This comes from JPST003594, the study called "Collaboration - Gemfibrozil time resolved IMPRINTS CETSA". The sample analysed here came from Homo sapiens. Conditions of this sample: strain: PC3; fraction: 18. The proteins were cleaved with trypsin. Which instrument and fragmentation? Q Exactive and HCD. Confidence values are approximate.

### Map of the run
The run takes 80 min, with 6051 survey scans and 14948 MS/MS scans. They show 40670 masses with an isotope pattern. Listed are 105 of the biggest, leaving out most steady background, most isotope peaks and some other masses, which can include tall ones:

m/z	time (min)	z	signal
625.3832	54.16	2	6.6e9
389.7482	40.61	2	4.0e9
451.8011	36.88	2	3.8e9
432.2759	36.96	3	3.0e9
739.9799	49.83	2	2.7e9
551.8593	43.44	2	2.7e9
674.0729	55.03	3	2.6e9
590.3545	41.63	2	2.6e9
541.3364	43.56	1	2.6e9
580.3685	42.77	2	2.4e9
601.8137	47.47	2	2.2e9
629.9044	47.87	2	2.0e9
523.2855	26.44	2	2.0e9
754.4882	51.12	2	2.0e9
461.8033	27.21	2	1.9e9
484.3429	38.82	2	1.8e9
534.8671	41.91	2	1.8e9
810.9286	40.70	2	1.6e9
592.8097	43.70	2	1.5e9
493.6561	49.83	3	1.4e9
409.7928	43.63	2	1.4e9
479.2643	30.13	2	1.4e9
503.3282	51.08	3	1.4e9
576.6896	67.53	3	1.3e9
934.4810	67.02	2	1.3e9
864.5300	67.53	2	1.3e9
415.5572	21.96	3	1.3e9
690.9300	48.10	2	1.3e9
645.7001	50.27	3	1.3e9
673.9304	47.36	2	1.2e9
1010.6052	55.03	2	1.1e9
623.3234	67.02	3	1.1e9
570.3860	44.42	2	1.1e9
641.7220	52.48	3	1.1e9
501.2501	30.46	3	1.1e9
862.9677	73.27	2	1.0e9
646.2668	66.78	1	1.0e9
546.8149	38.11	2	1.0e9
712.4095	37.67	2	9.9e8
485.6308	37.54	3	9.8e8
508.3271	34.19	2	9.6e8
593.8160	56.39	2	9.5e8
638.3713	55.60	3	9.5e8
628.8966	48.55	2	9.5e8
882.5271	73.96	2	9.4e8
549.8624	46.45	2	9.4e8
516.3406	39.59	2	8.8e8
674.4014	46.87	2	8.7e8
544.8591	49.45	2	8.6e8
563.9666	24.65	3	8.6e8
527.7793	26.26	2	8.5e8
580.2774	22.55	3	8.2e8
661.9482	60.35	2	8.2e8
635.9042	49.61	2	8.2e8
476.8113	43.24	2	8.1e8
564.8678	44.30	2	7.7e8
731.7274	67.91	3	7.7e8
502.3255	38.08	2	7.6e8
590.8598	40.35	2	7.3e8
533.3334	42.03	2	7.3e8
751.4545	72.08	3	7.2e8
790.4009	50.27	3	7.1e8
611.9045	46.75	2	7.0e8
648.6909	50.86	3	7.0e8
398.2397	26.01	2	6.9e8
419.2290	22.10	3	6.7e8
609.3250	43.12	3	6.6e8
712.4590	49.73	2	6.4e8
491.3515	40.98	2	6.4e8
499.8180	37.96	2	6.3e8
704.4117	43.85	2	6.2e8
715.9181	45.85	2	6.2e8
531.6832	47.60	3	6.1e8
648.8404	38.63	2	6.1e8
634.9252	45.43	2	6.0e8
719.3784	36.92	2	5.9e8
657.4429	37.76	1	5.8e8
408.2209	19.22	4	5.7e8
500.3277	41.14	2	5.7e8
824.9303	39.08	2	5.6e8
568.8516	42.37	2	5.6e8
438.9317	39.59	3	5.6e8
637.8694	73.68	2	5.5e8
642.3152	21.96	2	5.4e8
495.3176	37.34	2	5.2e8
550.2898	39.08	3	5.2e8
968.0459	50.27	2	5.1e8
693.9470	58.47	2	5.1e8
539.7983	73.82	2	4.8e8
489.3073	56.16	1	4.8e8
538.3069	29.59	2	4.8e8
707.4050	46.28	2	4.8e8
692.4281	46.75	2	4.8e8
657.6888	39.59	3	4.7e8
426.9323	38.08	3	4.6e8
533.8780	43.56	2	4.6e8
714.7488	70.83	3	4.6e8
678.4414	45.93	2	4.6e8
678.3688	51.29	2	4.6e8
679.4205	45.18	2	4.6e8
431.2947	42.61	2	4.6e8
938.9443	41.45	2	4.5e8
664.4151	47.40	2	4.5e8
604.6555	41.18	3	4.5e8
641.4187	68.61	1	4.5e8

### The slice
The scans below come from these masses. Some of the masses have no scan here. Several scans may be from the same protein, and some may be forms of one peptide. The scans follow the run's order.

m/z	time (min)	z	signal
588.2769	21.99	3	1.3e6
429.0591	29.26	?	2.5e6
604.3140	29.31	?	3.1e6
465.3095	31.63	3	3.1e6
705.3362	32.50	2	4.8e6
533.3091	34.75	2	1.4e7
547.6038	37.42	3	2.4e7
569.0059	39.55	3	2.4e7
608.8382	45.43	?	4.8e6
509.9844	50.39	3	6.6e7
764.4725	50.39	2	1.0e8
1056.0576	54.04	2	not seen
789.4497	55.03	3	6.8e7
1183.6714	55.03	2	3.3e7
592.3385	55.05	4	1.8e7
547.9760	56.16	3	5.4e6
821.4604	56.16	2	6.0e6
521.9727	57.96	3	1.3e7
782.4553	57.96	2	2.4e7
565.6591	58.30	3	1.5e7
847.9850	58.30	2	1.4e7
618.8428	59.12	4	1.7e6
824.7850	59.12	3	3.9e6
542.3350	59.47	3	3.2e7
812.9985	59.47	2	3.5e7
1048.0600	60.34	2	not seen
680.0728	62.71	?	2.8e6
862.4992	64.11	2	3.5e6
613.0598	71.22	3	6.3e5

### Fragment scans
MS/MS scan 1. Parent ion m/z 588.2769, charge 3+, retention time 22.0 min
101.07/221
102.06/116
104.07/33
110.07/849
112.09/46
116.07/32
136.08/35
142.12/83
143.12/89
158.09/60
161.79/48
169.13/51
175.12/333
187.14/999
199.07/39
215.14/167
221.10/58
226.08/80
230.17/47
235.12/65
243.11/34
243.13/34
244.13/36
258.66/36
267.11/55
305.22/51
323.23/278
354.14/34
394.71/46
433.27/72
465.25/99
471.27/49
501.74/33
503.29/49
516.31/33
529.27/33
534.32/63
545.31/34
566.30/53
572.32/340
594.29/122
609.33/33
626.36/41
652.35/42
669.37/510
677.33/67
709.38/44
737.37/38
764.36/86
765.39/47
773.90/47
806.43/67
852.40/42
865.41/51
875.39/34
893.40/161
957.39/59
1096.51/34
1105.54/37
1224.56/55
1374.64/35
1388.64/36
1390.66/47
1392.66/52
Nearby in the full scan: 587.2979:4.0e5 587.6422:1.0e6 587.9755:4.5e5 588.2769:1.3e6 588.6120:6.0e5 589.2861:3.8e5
Interpreted peaks: y(1) = 175.12 | y(4) = 503.29 | y(5) = 572.32 | y(6) = 669.37 | y(7) = 806.43 | b(1) = 465.25 | b(2) = 594.29 | b(5) = 957.39 | y(1)-NH3 = 158.09 | y(6)-NH3 = 652.35 | y(7)-H2O++ = 394.71 | y(10)-CH4SO = 1105.54 | b(3)-CH4SO = 677.33 | b(4)-CH4SO = 764.36 | b(5)-CH4SO = 893.40 | a(2) = 566.30 | SEH internal = 354.14 | imm Q = 101.07 | imm E = 102.06 | imm H = 110.07 | imm R-NH3 = 112.09 | tag ion = 305.22
Likeliest peptide: [TMTpro]-C[Carbamidomethyl]EM[Oxidation]SEHPS[Dehydrated]QTVR
Match confidence: 0.85

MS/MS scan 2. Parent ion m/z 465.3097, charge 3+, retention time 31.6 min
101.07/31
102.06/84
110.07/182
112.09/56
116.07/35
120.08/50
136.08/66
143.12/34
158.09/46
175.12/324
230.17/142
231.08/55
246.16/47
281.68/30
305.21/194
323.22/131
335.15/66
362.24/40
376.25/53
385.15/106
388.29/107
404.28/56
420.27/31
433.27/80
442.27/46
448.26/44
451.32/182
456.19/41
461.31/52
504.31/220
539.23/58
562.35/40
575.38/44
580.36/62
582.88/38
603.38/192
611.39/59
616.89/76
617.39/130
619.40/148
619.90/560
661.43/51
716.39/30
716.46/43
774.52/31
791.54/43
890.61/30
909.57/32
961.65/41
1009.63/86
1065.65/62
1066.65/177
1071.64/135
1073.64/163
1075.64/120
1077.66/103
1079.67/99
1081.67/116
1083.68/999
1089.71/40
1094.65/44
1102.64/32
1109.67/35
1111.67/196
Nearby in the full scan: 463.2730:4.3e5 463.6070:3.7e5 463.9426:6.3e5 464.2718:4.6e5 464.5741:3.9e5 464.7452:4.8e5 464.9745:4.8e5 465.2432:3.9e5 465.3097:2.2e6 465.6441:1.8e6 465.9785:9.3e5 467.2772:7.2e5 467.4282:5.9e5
Interpreted peaks: y(1) = 175.12 | y(2) = 246.16 | y(4) = 791.54 | y(5) = 890.61 | y(6) = 961.65 | b(1) = 362.24 | b(2) = 433.27 | b(3) = 504.31 | b(4) = 603.38 | b(5) = 716.46 | y(1)-NH3 = 158.09 | y(3)-NH3 = 661.43 | y(4)-NH3 = 774.52 | a(4) = 575.38 | imm R-NH3 = 112.09 | tag ion = 305.21
Likeliest peptide: [TMTpro]-GAAVIK[TMTpro]AR
Match confidence: 0.99

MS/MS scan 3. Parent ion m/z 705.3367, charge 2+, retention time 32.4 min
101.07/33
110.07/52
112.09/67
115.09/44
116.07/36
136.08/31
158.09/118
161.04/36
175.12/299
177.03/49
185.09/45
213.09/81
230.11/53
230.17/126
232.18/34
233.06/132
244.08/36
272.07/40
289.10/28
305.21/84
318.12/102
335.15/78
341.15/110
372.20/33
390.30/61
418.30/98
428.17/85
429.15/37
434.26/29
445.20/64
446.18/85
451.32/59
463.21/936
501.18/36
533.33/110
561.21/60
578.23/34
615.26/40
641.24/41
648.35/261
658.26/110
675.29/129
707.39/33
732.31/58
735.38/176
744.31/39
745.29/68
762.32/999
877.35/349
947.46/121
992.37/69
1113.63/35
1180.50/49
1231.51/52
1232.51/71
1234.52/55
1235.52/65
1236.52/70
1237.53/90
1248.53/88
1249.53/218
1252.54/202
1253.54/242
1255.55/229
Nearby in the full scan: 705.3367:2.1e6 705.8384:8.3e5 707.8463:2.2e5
Interpreted peaks: y(1) = 175.12 | y(2) = 335.15 | y(3) = 463.21 | y(4) = 578.23 | y(5) = 675.29 | y(6) = 762.32 | y(7) = 877.35 | y(8) = 992.37 | b(1) = 418.30 | b(2) = 533.33 | b(3) = 648.35 | b(4) = 735.38 | b(6) = 947.46 | y(1)-NH3 = 158.09 | y(2)-NH3 = 318.12 | y(3)-H2O = 445.20 | y(3)-NH3 = 446.18 | y(4)-NH3 = 561.21 | y(5)-NH3 = 658.26 | y(6)-H2O = 744.31 | y(6)-NH3 = 745.29 | a(1) = 390.30 | a(4) = 707.39 | SP internal = 185.09 | PD internal = 213.09 | QC[Carbamidomethyl] internal = 289.10 | PDQ internal = 341.15 | PDQC[Carbamidomethyl] internal = 501.18 | imm Q = 101.07 | imm R-NH3 = 112.09 | tag ion = 305.21
Likeliest peptide: [TMTpro]-LDDSPDQC[Carbamidomethyl]R
Match confidence: 0.99

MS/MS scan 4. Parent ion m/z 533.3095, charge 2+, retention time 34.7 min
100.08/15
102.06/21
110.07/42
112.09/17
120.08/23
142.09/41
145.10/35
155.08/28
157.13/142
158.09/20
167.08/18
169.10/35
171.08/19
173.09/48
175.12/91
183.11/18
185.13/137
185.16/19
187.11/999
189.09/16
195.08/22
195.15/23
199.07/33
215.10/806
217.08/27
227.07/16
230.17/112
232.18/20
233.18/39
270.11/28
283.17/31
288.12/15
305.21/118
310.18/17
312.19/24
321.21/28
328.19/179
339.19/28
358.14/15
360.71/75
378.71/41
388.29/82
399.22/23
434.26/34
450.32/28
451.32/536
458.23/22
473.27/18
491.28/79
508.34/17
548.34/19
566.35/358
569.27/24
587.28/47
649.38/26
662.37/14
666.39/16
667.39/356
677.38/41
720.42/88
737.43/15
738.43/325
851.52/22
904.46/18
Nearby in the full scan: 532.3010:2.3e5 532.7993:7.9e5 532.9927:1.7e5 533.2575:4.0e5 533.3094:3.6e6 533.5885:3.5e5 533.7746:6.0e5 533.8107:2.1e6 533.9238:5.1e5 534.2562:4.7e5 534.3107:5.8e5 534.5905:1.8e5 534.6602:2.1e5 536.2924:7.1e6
Interpreted peaks: y(1) = 451.32 | y(2) = 566.35 | y(3) = 667.39 | y(4) = 738.43 | y(5) = 851.52 | b(2) = 215.10 | b(3) = 328.19 | b(4) = 399.22 | y(2)-H2O = 548.34 | y(3)-H2O = 649.38 | y(4)-H2O = 720.42 | y(4)-H2O++ = 360.71 | b(3)-H2O = 310.18 | a(2) = 187.11 | AT-CO internal = 145.10 | AT-H2O internal = 155.08 | IA-CO internal = 157.13 | AT internal = 173.09 | IA internal = 185.13 | TD-CO internal = 189.09 | TD-H2O internal = 199.07 | TD internal = 217.08 | ATD-H2O internal = 270.11 | ATD internal = 288.12 | tag ion = 305.21
Likeliest peptide: DVIATDK[TMTpro]
Match confidence: 0.98

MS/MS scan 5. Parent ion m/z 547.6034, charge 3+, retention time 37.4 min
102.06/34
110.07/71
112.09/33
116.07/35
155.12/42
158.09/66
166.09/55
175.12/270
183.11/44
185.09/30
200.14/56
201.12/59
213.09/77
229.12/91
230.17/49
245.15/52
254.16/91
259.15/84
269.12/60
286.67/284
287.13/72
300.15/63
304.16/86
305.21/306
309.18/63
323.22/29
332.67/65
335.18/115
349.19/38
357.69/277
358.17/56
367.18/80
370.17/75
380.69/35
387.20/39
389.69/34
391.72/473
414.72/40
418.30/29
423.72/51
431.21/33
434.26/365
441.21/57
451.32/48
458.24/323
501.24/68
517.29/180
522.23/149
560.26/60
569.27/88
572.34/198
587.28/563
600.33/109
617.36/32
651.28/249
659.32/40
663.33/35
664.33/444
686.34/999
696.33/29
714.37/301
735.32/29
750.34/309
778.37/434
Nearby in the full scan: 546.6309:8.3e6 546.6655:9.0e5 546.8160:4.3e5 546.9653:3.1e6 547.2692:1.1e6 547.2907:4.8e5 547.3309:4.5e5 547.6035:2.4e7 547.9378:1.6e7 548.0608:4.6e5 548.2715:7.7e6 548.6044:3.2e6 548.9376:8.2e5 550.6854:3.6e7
Interpreted peaks: none made
Likeliest peptide: no reliable match

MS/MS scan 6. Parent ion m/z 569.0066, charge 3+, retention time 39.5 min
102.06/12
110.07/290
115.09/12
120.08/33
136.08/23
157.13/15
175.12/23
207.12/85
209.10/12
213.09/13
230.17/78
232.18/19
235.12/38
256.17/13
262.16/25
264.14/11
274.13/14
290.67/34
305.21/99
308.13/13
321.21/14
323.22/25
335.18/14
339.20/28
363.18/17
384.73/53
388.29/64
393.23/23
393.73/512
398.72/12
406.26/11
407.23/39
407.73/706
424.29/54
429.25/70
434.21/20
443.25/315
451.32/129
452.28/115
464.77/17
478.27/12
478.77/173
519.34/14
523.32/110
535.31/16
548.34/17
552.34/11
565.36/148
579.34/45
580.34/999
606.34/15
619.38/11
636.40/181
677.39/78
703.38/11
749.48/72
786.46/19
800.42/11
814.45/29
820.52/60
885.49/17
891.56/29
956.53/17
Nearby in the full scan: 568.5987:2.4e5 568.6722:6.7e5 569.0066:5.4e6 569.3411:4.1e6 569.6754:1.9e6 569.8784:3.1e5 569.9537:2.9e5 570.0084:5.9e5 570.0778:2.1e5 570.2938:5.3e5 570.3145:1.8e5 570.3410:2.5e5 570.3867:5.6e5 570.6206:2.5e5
Interpreted peaks: y(1) = 451.32 | y(2) = 565.36 | y(3) = 636.40 | y(4) = 749.48 | y(5) = 820.52 | y(6) = 891.56 | b(1) = 452.28 | b(2) = 523.32 | b(3) = 580.34 | b(4) = 677.39 | b(5) = 814.45 | b(5)++ = 407.73 | b(6) = 885.49 | b(6)++ = 443.25 | b(7) = 956.53 | b(7)++ = 478.77 | b(8)++ = 535.31 | y(2)-NH3 = 548.34 | y(3)-NH3 = 619.38 | b(5)-H2O++ = 398.72 | a(1) = 424.29 | a(3) = 552.34 | a(5) = 786.46 | PH-CO internal = 207.12 | HA internal = 209.10 | PH internal = 235.12 | AAL internal = 256.17 | AGPH internal = 363.18 | imm H = 110.07 | imm F = 120.08 | tag ion = 305.21
Likeliest peptide: [TMTpro]-FAGPHAALANK[TMTpro]
Match confidence: 0.99

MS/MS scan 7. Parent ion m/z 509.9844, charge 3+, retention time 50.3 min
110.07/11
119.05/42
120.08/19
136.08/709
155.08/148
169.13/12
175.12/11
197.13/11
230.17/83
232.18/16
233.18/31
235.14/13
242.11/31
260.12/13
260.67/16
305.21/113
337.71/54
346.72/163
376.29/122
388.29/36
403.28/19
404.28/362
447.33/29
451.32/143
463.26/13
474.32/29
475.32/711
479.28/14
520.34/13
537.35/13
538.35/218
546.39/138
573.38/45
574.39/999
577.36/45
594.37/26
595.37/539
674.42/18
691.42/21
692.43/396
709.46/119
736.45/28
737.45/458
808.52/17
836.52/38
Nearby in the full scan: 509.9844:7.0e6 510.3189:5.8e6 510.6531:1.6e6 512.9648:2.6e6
Interpreted peaks: y(1) = 451.32 | y(2) = 538.35 | y(3) = 595.37 | y(4) = 692.43 | y(4)++ = 346.72 | b(1) = 404.28 | b(2) = 475.32 | b(3) = 574.39 | b(4) = 737.45 | b(5) = 836.52 | y(2)-H2O = 520.34 | y(2)-H2O++ = 260.67 | y(3)-H2O = 577.36 | y(4)-H2O = 674.42 | y(4)-H2O++ = 337.71 | a(1) = 376.29 | a(2) = 447.33 | a(3) = 546.39 | a(4) = 709.46 | a(5) = 808.52 | PG internal = 155.08 | VP-CO internal = 169.13 | VP internal = 197.13 | PGS internal = 242.11 | imm Y = 136.08 | tag ion = 305.21
Likeliest peptide: [TMTpro]-VAVYVPGSK[TMTpro]
Match confidence: 0.99

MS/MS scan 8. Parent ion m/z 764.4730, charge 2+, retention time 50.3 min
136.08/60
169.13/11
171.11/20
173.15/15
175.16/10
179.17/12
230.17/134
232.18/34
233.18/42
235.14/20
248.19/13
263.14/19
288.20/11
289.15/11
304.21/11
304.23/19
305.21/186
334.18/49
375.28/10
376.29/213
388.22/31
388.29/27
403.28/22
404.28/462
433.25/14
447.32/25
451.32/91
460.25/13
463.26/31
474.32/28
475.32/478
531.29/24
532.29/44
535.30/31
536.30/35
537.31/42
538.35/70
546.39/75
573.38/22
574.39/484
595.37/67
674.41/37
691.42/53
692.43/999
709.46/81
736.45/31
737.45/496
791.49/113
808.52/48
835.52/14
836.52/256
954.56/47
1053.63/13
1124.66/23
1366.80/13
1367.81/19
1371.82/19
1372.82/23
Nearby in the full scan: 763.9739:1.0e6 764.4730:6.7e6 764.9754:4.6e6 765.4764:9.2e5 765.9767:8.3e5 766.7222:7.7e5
Same neutral mass as scan 7, in a different charge state and at about the same time. Recurring here: that scan's b(2), b(3), b(4), b(5), y(1), y(2), y(3) and y(4).
Interpreted peaks: y(1) = 451.32 | y(2) = 538.35 | y(3) = 595.37 | y(4) = 692.43 | y(5) = 791.49 | y(6) = 954.56 | y(7) = 1053.63 | y(8) = 1124.66 | b(1) = 404.28 | b(2) = 475.32 | b(3) = 574.39 | b(4) = 737.45 | b(5) = 836.52 | y(4)-H2O = 674.41 | a(1) = 376.29 | a(2) = 447.32 | a(3) = 546.39 | a(4) = 709.46 | a(5) = 808.52 | AV internal = 171.11 | VY-CO internal = 235.14 | VY internal = 263.14 | AVY internal = 334.18 | AVYV internal = 433.25 | imm Y = 136.08 | tag ion = 305.21
Likeliest peptide: [TMTpro]-VAVYVPGSK[TMTpro]
Match confidence: 0.99

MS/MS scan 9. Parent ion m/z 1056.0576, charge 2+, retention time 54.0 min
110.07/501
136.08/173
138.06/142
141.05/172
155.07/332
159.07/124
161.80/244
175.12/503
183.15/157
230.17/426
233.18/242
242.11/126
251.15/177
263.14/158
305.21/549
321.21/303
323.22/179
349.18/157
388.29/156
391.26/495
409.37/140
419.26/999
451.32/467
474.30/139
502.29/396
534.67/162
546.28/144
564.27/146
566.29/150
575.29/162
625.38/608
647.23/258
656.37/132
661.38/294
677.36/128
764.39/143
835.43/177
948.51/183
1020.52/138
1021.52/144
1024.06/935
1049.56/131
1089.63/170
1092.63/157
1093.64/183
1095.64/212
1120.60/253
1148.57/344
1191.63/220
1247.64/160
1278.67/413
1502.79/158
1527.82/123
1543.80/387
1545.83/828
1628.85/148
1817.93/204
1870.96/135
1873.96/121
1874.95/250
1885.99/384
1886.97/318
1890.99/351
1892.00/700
Interpreted peaks: y(1) = 175.12 | y(3) = 349.18 | y(6) = 564.27 | y(7) = 677.36 | y(8) = 764.39 | y(9) = 835.43 | y(10) = 948.51 | y(11) = 1049.56 | y(12) = 1120.60 | y(13) = 1191.63 | y(14) = 1278.67 | y(17) = 1545.83 | b(1) = 419.26 | b(2) = 566.29 | y(17)-H2O = 1527.82 | b(2)-CH4SO = 502.29 | b(4)-CH4SO = 656.37 | a(1) = 391.26 | prec-CH4SO++ = 1024.06 | tag ion = 305.21
Likeliest peptide: [TMTpro]-NM[Oxidation]PGLSAATLASLGGTSSR
Match confidence: 0.99

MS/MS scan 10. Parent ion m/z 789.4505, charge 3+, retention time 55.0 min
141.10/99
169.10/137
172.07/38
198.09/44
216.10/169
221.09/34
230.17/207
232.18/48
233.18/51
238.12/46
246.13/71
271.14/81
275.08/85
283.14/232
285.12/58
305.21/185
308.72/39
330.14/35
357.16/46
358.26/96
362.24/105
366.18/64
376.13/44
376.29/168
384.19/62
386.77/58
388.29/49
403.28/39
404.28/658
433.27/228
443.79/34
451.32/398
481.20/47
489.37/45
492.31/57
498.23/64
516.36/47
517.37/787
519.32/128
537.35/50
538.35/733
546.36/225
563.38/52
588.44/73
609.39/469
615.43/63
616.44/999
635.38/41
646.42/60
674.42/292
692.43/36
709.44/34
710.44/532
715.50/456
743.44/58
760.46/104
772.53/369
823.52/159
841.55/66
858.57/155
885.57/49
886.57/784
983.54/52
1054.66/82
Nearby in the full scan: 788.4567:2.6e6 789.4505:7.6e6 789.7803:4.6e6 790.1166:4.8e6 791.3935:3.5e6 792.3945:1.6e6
Interpreted peaks: y(1) = 451.32 | y(2) = 538.35 | y(3) = 609.39 | y(4) = 710.44 | y(5) = 823.52 | b(1) = 404.28 | b(2) = 517.37 | b(3) = 616.44 | b(4) = 715.50 | b(5) = 772.53 | b(6) = 886.57 | b(8) = 1054.66 | y(4)-H2O = 692.43 | a(1) = 376.29 | a(2) = 489.37 | a(3) = 588.44 | a(6) = 858.57 | PA-CO internal = 141.10 | PA internal = 169.10 | GN internal = 172.07 | NT-H2O internal = 198.09 | NT internal = 216.10 | VGN internal = 271.14 | NC[Carbamidomethyl] internal = 275.08 | NPA internal = 283.14 | NTN internal = 330.14 | TNC[Carbamidomethyl] internal = 376.13 | PANT internal = 384.19 | PANTN internal = 498.23 | tag ion = 305.21
Likeliest peptide: [TMTpro]-VIVVGNPANTNC[Carbamidomethyl]LTASK[TMTpro]
Match confidence: 0.99

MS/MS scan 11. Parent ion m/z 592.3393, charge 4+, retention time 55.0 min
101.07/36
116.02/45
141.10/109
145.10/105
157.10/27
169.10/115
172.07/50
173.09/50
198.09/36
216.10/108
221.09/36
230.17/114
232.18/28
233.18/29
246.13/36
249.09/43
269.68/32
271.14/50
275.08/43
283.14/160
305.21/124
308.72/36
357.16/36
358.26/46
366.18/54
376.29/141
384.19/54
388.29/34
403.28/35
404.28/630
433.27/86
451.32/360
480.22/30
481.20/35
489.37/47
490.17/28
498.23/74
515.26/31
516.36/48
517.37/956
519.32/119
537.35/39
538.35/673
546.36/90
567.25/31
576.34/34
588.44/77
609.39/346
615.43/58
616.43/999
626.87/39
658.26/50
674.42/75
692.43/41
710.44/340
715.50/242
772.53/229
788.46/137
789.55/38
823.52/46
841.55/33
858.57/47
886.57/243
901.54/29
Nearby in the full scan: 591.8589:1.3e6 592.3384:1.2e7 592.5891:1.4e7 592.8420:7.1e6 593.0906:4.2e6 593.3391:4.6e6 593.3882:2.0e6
The same neutral mass as scan 10, at another charge and at about the same time. Recurring here: that scan's b(4), b(5), b(6), y(1), y(2), y(3), y(4) and y(5).
Interpreted peaks: y(1) = 451.32 | y(2) = 538.35 | y(2)++ = 269.68 | y(3) = 609.39 | y(4) = 710.44 | y(5) = 823.52 | b(1) = 404.28 | b(2) = 517.37 | b(3) = 616.43 | b(4) = 715.50 | b(5) = 772.53 | b(6) = 886.57 | y(4)-H2O = 692.43 | a(1) = 376.29 | a(2) = 489.37 | a(3) = 588.44 | a(6) = 858.57 | PA-CO internal = 141.10 | TA-CO internal = 145.10 | VG internal = 157.10 | PA internal = 169.10 | GN internal = 172.07 | TA internal = 173.09 | NT-H2O internal = 198.09 | NT internal = 216.10 | VGN internal = 271.14 | NC[Carbamidomethyl] internal = 275.08 | NPA internal = 283.14 | PANT internal = 384.19 | NTNC[Carbamidomethyl] internal = 490.17 | PANTN internal = 498.23 | PANTNC[Carbamidomethyl] internal = 658.26 | tag ion = 305.21
Likeliest peptide: [TMTpro]-VIVVGNPANTNC[Carbamidomethyl]LTASK[TMTpro]
Match confidence: 0.99

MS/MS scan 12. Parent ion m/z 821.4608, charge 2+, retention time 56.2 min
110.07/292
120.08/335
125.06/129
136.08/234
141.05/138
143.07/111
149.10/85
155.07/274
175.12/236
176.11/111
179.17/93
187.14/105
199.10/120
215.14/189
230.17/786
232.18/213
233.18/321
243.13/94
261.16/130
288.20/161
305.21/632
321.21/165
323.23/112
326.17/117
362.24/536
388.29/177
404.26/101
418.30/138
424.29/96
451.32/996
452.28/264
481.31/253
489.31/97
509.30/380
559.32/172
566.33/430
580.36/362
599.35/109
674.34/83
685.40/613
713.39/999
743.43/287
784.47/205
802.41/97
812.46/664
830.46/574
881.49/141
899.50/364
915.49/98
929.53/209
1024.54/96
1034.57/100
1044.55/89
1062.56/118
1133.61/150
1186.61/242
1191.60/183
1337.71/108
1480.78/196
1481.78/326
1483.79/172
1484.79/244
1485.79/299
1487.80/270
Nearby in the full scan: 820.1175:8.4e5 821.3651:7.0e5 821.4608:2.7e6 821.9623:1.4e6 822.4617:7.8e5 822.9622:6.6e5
Interpreted peaks: y(1) = 451.32 | y(2) = 580.36 | y(3) = 743.43 | y(4) = 830.46 | y(5) = 929.53 | y(7) = 1133.61 | b(1) = 362.24 | b(2) = 509.30 | b(3) = 566.33 | b(4) = 713.39 | b(5) = 812.46 | b(6) = 899.50 | b(7) = 1062.56 | b(8) = 1191.60 | b(6)-H2O = 881.49 | b(7)-H2O = 1044.55 | a(2) = 481.31 | a(4) = 685.40 | a(5) = 784.47 | a(7) = 1034.57 | imm F = 120.08 | imm Y = 136.08 | tag ion = 305.21
Likeliest peptide: [TMTpro]-GFGFVSYEK[TMTpro]
Match confidence: 0.99

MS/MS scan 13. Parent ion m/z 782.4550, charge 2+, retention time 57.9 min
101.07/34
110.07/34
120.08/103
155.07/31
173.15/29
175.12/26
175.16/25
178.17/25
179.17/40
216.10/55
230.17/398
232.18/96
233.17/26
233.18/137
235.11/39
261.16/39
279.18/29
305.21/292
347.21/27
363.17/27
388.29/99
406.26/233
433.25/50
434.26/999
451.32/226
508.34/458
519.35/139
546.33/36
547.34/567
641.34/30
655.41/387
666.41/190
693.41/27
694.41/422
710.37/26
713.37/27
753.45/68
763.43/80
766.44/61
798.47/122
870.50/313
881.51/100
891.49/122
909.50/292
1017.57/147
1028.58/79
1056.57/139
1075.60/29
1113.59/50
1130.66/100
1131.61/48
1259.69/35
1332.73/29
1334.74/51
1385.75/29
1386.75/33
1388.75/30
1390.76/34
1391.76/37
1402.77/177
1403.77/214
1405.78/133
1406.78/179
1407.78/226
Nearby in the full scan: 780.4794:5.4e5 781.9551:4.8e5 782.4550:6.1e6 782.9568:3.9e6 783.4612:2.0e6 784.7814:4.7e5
Interpreted peaks: y(1) = 451.32 | y(2) = 508.34 | y(3) = 655.41 | y(5) = 870.50 | y(6) = 1017.57 | y(7) = 1130.66 | b(1) = 434.26 | b(2) = 547.34 | b(3) = 694.41 | b(5) = 909.50 | b(6) = 1056.57 | b(7) = 1113.59 | y(4)-NH3 = 766.44 | b(4)-H2O = 763.43 | b(5)-H2O = 891.49 | a(1) = 406.26 | a(2) = 519.35 | a(3) = 666.41 | a(5) = 881.51 | a(6) = 1028.58 | SQ internal = 216.10 | LF-CO internal = 233.17 | FS internal = 235.11 | LF internal = 261.16 | FSQ internal = 363.17 | imm Q = 101.07 | imm F = 120.08 | tag ion = 305.21
Likeliest peptide: [TMTpro]-ELFSQFGK[TMTpro]
Match confidence: 0.99

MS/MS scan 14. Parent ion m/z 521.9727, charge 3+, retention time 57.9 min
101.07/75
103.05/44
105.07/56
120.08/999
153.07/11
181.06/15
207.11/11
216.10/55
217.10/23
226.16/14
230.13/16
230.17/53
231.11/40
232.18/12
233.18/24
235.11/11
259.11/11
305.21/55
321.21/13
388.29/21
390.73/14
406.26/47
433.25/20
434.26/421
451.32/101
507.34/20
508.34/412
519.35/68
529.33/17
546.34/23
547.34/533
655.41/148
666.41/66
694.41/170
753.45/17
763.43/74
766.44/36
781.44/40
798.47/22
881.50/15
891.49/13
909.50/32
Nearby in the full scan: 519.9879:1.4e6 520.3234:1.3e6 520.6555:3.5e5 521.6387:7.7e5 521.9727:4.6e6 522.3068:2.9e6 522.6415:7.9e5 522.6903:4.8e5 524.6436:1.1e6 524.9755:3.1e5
The same neutral mass as scan 13, at another charge and at about the same time. The peaks in common include scan 13's b(1), b(2), b(3), b(5), y(1), y(2) and y(3).
Interpreted peaks: y(1) = 451.32 | y(1)++ = 226.16 | y(2) = 508.34 | y(3) = 655.41 | b(1) = 434.26 | b(2) = 547.34 | b(3) = 694.41 | b(4) = 781.44 | b(5) = 909.50 | y(4)-NH3 = 766.44 | b(2)-H2O = 529.33 | b(4)-H2O = 763.43 | b(5)-H2O = 891.49 | a(1) = 406.26 | a(2) = 519.35 | a(3) = 666.41 | a(4) = 753.45 | a(5) = 881.50 | FS-CO internal = 207.11 | SQ internal = 216.10 | FS-H2O internal = 217.10 | FS internal = 235.11 | imm Q = 101.07 | imm F = 120.08 | tag ion = 305.21
Likeliest peptide: [TMTpro]-ELFSQFGK[TMTpro]
Match confidence: 0.99

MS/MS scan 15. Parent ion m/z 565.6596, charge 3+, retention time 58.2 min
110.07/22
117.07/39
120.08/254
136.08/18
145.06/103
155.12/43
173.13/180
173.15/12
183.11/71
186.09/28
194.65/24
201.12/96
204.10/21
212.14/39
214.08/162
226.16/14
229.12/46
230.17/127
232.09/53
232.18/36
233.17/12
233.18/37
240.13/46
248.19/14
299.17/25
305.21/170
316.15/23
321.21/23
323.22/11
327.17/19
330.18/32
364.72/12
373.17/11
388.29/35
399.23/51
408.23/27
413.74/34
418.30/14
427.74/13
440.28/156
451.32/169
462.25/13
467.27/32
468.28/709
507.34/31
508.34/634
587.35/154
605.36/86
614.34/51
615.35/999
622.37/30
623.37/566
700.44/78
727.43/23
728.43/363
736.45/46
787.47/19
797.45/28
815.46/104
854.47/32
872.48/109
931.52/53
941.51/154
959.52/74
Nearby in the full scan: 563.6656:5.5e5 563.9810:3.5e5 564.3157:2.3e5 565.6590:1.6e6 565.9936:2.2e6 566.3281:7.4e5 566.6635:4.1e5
Interpreted peaks: y(1) = 451.32 | y(1)++ = 226.16 | y(2) = 508.34 | y(3) = 623.37 | y(4) = 736.45 | y(9)++ = 614.34 | b(1) = 468.28 | b(2) = 615.35 | b(3) = 728.43 | b(4) = 815.46 | b(5) = 872.48 | b(6) = 959.52 | y(3)-H2O = 605.36 | b(4)-H2O = 797.45 | b(5)-H2O = 854.47 | b(6)-H2O = 941.51 | a(1) = 440.28 | a(2) = 587.35 | a(3) = 700.44 | a(4) = 787.47 | a(6) = 931.52 | SG-CO internal = 117.07 | SG internal = 145.06 | LS-CO internal = 173.13 | LS-H2O internal = 183.11 | LS internal = 201.12 | SGS-H2O internal = 214.08 | LD internal = 229.12 | SGS internal = 232.09 | SLD internal = 316.15 | GSLD internal = 373.17 | imm F = 120.08 | imm Y = 136.08 | tag ion = 305.21
Likeliest peptide: [TMTpro]-YFLSGSLDGK[TMTpro]
Match confidence: 0.99

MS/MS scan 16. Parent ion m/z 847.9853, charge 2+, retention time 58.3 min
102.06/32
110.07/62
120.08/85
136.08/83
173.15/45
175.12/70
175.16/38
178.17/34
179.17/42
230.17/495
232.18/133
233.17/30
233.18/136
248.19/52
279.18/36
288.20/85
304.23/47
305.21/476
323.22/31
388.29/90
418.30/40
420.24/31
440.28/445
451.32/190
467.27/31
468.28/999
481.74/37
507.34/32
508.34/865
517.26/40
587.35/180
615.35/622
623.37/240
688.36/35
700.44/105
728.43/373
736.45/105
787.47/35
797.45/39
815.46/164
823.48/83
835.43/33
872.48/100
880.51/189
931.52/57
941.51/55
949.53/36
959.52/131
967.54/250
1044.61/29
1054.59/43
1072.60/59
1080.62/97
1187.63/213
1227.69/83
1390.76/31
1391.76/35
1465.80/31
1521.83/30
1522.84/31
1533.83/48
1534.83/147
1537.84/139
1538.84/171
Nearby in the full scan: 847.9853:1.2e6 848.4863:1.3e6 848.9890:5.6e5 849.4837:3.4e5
Same neutral mass as scan 15, at another charge and at about the same time. Recurring here: that scan's b(3), b(4), b(5), b(6), y(1), y(2), y(3) and y(4).
Interpreted peaks: y(1) = 451.32 | y(2) = 508.34 | y(3) = 623.37 | y(4) = 736.45 | y(5) = 823.48 | y(6) = 880.51 | y(7) = 967.54 | y(8) = 1080.62 | y(9) = 1227.69 | b(1) = 468.28 | b(2) = 615.35 | b(3) = 728.43 | b(4) = 815.46 | b(5) = 872.48 | b(6) = 959.52 | b(7) = 1072.60 | b(8) = 1187.63 | y(7)-H2O = 949.53 | b(4)-H2O = 797.45 | b(6)-H2O = 941.51 | b(7)-H2O = 1054.59 | a(1) = 440.28 | a(2) = 587.35 | a(3) = 700.44 | a(4) = 787.47 | a(6) = 931.52 | a(7) = 1044.61 | imm F = 120.08 | imm Y = 136.08 | tag ion = 305.21
Likeliest peptide: [TMTpro]-YFLSGSLDGK[TMTpro]
Match confidence: 0.99

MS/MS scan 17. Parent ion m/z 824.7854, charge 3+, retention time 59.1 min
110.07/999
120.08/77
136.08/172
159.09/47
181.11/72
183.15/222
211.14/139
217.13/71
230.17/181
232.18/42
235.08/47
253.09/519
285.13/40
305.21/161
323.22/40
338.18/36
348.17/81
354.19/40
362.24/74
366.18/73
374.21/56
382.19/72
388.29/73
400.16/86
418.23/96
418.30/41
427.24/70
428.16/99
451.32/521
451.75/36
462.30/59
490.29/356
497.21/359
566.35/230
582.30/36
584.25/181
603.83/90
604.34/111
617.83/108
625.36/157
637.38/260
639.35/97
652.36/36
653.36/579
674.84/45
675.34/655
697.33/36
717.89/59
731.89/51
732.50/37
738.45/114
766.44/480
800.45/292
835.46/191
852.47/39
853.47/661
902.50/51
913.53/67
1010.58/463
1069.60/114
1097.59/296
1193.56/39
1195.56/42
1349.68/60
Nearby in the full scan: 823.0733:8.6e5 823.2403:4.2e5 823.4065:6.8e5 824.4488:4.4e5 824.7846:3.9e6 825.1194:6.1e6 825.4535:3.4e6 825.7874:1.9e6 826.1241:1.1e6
Interpreted peaks: y(1) = 451.32 | y(2) = 566.35 | y(3) = 637.38 | y(4) = 800.45 | y(5) = 913.53 | y(6) = 1010.58 | b(1) = 362.24 | b(2) = 490.29 | b(3) = 653.36 | b(4) = 766.44 | b(5) = 853.47 | b(7) = 1097.59 | b(8)++ = 617.83 | b(9) = 1349.68 | b(9)++ = 675.34 | b(10)++ = 731.89 | b(5)-H2O = 835.46 | a(2) = 462.30 | a(3) = 625.36 | a(4) = 738.45 | a(7) = 1069.60 | IP-CO internal = 183.15 | IP internal = 211.14 | HD internal = 253.09 | FH internal = 285.13 | HDI internal = 366.18 | PIY internal = 374.21 | PFH internal = 382.19 | FHD internal = 400.16 | PFHD internal = 497.21 | imm H = 110.07 | imm F = 120.08 | imm Y = 136.08 | tag ion = 305.21
Likeliest peptide: [TMTpro]-GQYISPFHDIPIYADK[TMTpro]
Match confidence: 0.99

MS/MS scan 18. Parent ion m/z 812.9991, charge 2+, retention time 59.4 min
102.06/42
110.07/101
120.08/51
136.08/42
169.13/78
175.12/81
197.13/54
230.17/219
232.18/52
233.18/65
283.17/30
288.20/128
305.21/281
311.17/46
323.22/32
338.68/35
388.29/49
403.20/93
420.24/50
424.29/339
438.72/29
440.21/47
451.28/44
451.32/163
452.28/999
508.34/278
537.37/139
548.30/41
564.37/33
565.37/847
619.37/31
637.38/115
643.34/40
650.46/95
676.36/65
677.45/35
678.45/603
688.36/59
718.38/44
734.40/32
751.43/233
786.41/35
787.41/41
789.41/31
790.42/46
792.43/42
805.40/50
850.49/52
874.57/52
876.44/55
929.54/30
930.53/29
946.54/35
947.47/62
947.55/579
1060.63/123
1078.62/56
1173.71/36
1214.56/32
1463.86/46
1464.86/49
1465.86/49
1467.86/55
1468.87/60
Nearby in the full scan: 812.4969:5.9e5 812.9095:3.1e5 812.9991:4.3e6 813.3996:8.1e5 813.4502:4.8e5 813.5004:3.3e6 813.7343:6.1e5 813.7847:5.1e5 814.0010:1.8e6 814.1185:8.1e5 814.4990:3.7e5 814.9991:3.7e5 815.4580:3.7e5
Interpreted peaks: y(1) = 451.32 | y(2) = 508.34 | y(3) = 637.38 | y(4) = 751.43 | y(5) = 850.49 | y(6) = 947.55 | y(7) = 1060.63 | y(8) = 1173.71 | b(1) = 452.28 | b(2) = 565.37 | b(3) = 678.45 | b(5) = 874.57 | y(3)-H2O = 619.37 | y(4)-NH3 = 734.40 | y(6)-H2O = 929.54 | y(6)-NH3 = 930.53 | a(1) = 424.29 | a(2) = 537.37 | a(3) = 650.46 | PV-CO internal = 169.13 | PV internal = 197.13 | PVN internal = 311.17 | PVNE internal = 440.21 | imm E = 102.06 | imm F = 120.08 | tag ion = 305.21
Likeliest peptide: [TMTpro]-FILPVNEGK[TMTpro]
Match confidence: 0.99
Further peaks fit a co-eluting peptide: [TMTpro]-DQQEAALVDM[Oxidation]VNDGVEDLR/3 at m/z 813.07, with y(1) = 175.12 | y(2) = 288.20 | b(2) = 548.30 | b(3) = 676.36 | y(6) = 688.36 | b(4) = 805.40 | b(5) = 876.44 | b(6) = 947.47

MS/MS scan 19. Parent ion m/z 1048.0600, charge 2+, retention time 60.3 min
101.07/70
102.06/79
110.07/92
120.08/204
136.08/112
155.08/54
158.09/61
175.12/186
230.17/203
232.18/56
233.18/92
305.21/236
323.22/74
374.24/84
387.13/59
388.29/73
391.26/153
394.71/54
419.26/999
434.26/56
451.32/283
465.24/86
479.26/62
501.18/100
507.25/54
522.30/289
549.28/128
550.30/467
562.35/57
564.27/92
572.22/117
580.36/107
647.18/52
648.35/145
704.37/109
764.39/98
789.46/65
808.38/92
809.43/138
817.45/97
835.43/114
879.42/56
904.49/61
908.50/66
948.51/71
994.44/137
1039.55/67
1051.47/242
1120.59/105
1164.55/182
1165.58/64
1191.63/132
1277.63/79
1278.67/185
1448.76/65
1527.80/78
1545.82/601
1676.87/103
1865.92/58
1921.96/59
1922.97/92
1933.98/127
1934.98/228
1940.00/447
Against scan 9, this peptide measures about 16.00 Da lighter. Shared peaks include scan 9's y(6), y(8), y(9), y(10), y(12), y(13), y(14) and y(17). Moved by the same mass: scan 9's b(2) to 550.30.
Interpreted peaks: y(1) = 175.12 | y(5) = 507.25 | y(6) = 564.27 | y(8) = 764.39 | y(9) = 835.43 | y(10) = 948.51 | y(12) = 1120.59 | y(13) = 1191.63 | y(14) = 1278.67 | y(16) = 1448.76 | y(17) = 1545.82 | y(18) = 1676.87 | b(1) = 419.26 | b(2) = 550.30 | b(4) = 704.37 | b(5) = 817.45 | b(6) = 904.49 | y(1)-NH3 = 158.09 | y(17)-H2O = 1527.80 | a(1) = 391.26 | a(2) = 522.30 | a(5) = 789.46 | prec-NH3++ = 1039.55 | PG internal = 155.08 | tag ion = 305.21
Likeliest peptide: [TMTpro]-NMPGLSAATLASLGGTSSR
Match confidence: 0.99

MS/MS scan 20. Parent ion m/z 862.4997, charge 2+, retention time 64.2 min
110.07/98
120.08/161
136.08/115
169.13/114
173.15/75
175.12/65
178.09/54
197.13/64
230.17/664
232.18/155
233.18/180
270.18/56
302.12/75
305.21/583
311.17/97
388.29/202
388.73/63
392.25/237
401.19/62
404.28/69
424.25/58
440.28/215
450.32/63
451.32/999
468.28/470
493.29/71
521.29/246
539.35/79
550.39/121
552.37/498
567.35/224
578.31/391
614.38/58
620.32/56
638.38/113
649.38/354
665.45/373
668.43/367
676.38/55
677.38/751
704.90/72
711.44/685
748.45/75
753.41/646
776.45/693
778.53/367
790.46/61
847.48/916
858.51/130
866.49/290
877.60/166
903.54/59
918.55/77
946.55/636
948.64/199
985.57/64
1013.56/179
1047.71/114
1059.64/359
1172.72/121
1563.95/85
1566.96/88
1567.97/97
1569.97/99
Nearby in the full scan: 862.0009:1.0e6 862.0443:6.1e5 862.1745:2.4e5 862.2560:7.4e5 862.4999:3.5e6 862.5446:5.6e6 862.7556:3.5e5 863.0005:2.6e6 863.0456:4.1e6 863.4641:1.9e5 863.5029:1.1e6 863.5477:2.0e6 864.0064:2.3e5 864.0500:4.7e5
Interpreted peaks: y(1) = 451.32 | y(2) = 614.38 | y(3) = 711.44 | y(4) = 858.51 | b(1) = 468.28 | b(2) = 567.35 | b(3) = 638.38 | b(4) = 753.41 | b(5) = 866.49 | b(6) = 1013.56 | a(1) = 440.28 | a(2) = 539.35 | a(6) = 985.57 | imm F = 120.08 | imm Y = 136.08 | tag ion = 305.21
Likeliest peptide: [TMTpro]-YVAN[Deamidated]LFPYK[TMTpro]
Match confidence: 0.65
Competing matches: [TMTpro]-YVAN[Deamidated]IFPYK[TMTpro] (confidence 0.35)
These differ only by I and L, which have the same mass.

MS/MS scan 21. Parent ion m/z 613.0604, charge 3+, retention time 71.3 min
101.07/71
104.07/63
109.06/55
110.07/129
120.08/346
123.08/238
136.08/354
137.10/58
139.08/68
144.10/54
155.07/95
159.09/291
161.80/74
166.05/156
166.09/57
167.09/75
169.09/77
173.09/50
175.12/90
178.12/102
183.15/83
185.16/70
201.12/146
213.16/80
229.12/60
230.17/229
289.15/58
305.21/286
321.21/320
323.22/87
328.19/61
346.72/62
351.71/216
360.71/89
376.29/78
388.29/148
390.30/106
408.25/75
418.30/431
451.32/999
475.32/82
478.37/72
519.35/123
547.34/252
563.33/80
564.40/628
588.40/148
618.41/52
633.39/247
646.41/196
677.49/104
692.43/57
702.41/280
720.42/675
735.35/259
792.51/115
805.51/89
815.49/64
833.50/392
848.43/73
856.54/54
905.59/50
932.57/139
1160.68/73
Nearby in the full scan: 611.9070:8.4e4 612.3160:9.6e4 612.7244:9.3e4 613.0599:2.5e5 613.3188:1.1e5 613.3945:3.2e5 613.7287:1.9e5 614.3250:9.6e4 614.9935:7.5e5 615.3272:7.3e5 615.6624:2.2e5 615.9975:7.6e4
Interpreted peaks: y(1) = 451.32 | y(2) = 564.40 | y(3) = 677.49 | y(4) = 792.51 | y(5) = 905.59 | b(1) = 418.30 | b(2) = 519.35 | b(3) = 633.39 | b(4) = 720.42 | b(5) = 833.50 | b(6) = 932.57 | b(8) = 1160.68 | b(4)-H2O = 702.41 | b(5)-H2O = 815.49 | a(1) = 390.30 | a(4) = 692.43 | a(5) = 805.51 | LV-CO internal = 185.16 | SL internal = 201.12 | LV internal = 213.16 | LD internal = 229.12 | VLD internal = 328.19 | tag ion = 305.21
Likeliest peptide: [TMTpro]-ITNSLVLDIIK[TMTpro]
Match confidence: 0.99

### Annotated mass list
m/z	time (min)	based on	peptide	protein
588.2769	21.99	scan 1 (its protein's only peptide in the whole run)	[TMTpro]-C[Carbamidomethyl]EM[Oxidation]SEHPS[Dehydrated]QTVR	LRRFIP1 (rests on one peptide)
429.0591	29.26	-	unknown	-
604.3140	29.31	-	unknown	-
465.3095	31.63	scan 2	[TMTpro]-GAAVIK[TMTpro]AR	MDH1
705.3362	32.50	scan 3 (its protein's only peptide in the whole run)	[TMTpro]-LDDSPDQC[Carbamidomethyl]R	ANK3 (rests on one peptide)
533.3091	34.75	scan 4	DVIATDK[TMTpro]	MDH1
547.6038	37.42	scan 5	unknown	-
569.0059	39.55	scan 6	[TMTpro]-FAGPHAALANK[TMTpro]	EIF2A
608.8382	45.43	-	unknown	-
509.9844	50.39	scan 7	[TMTpro]-VAVYVPGSK[TMTpro]	EIF2A
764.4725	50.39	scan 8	[TMTpro]-VAVYVPGSK[TMTpro]	EIF2A
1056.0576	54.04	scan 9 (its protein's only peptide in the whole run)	[TMTpro]-NM[Oxidation]PGLSAATLASLGGTSSR	LRRFIP1 (rests on one peptide)
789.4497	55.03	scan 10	[TMTpro]-VIVVGNPANTNC[Carbamidomethyl]LTASK[TMTpro]	MDH1
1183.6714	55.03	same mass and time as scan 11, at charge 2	[TMTpro]-VIVVGNPANTNC[Carbamidomethyl]LTASK[TMTpro]	MDH1
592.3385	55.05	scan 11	[TMTpro]-VIVVGNPANTNC[Carbamidomethyl]LTASK[TMTpro]	MDH1
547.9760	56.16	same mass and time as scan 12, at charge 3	[TMTpro]-GFGFVSYEK[TMTpro]	PABPC4
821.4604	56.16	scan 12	[TMTpro]-GFGFVSYEK[TMTpro]	PABPC4
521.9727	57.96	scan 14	[TMTpro]-ELFSQFGK[TMTpro]	PABPC4
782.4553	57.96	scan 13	[TMTpro]-ELFSQFGK[TMTpro]	PABPC4
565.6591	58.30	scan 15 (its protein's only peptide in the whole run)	[TMTpro]-YFLSGSLDGK[TMTpro]	WDR44 (rests on one peptide)
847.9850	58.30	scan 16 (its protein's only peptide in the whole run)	[TMTpro]-YFLSGSLDGK[TMTpro]	WDR44 (rests on one peptide)
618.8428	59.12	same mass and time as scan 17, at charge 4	[TMTpro]-GQYISPFHDIPIYADK[TMTpro]	PPA1
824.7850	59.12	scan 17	[TMTpro]-GQYISPFHDIPIYADK[TMTpro]	PPA1
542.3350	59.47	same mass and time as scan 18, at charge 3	[TMTpro]-FILPVNEGK[TMTpro]	SBDS
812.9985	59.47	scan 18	[TMTpro]-FILPVNEGK[TMTpro]	SBDS
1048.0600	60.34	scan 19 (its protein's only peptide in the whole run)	[TMTpro]-NMPGLSAATLASLGGTSSR	LRRFIP1 (rests on one peptide)
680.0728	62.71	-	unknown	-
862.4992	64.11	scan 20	[TMTpro]-YVAN[Deamidated]LFPYK[TMTpro] (I or L uncertain)	PPA1 (or a close relative)
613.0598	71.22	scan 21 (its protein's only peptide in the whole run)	[TMTpro]-ITNSLVLDIIK[TMTpro]	SEPSECS (rests on one peptide)

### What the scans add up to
- Scans 1, 9 and 19: 2 peptides of Leucine-rich repeat flightless-interacting protein 1 (LRRFIP1, Q32MZ4). These scans cover residues 99-117 and 750-761 of its 808 residues.
- Scans 2, 4, 10 and 11: 3 peptides of Malate dehydrogenase, cytoplasmic (MDH1, P40925). These scans cover residues 67-73, 126-142 and 231-238 of its 334 residues.
- Scans 6, 7 and 8: 2 peptides of Eukaryotic translation initiation factor 2A (EIF2A, Q9BY44). These scans cover residues 184-192 and 206-216 of its 585 residues.
- Scans 12, 13 and 14: 2 peptides of Polyadenylate-binding protein 4 (PABPC4, Q13310). These scans cover residues 209-216 and 232-240 of its 644 residues.
- Scans 17 and 20: 2 peptides of Inorganic pyrophosphatase (PPA1, Q15181). These scans cover residues 26-41 and 80-88 of its 289 residues. 1 of the peptides could also come from a close relative.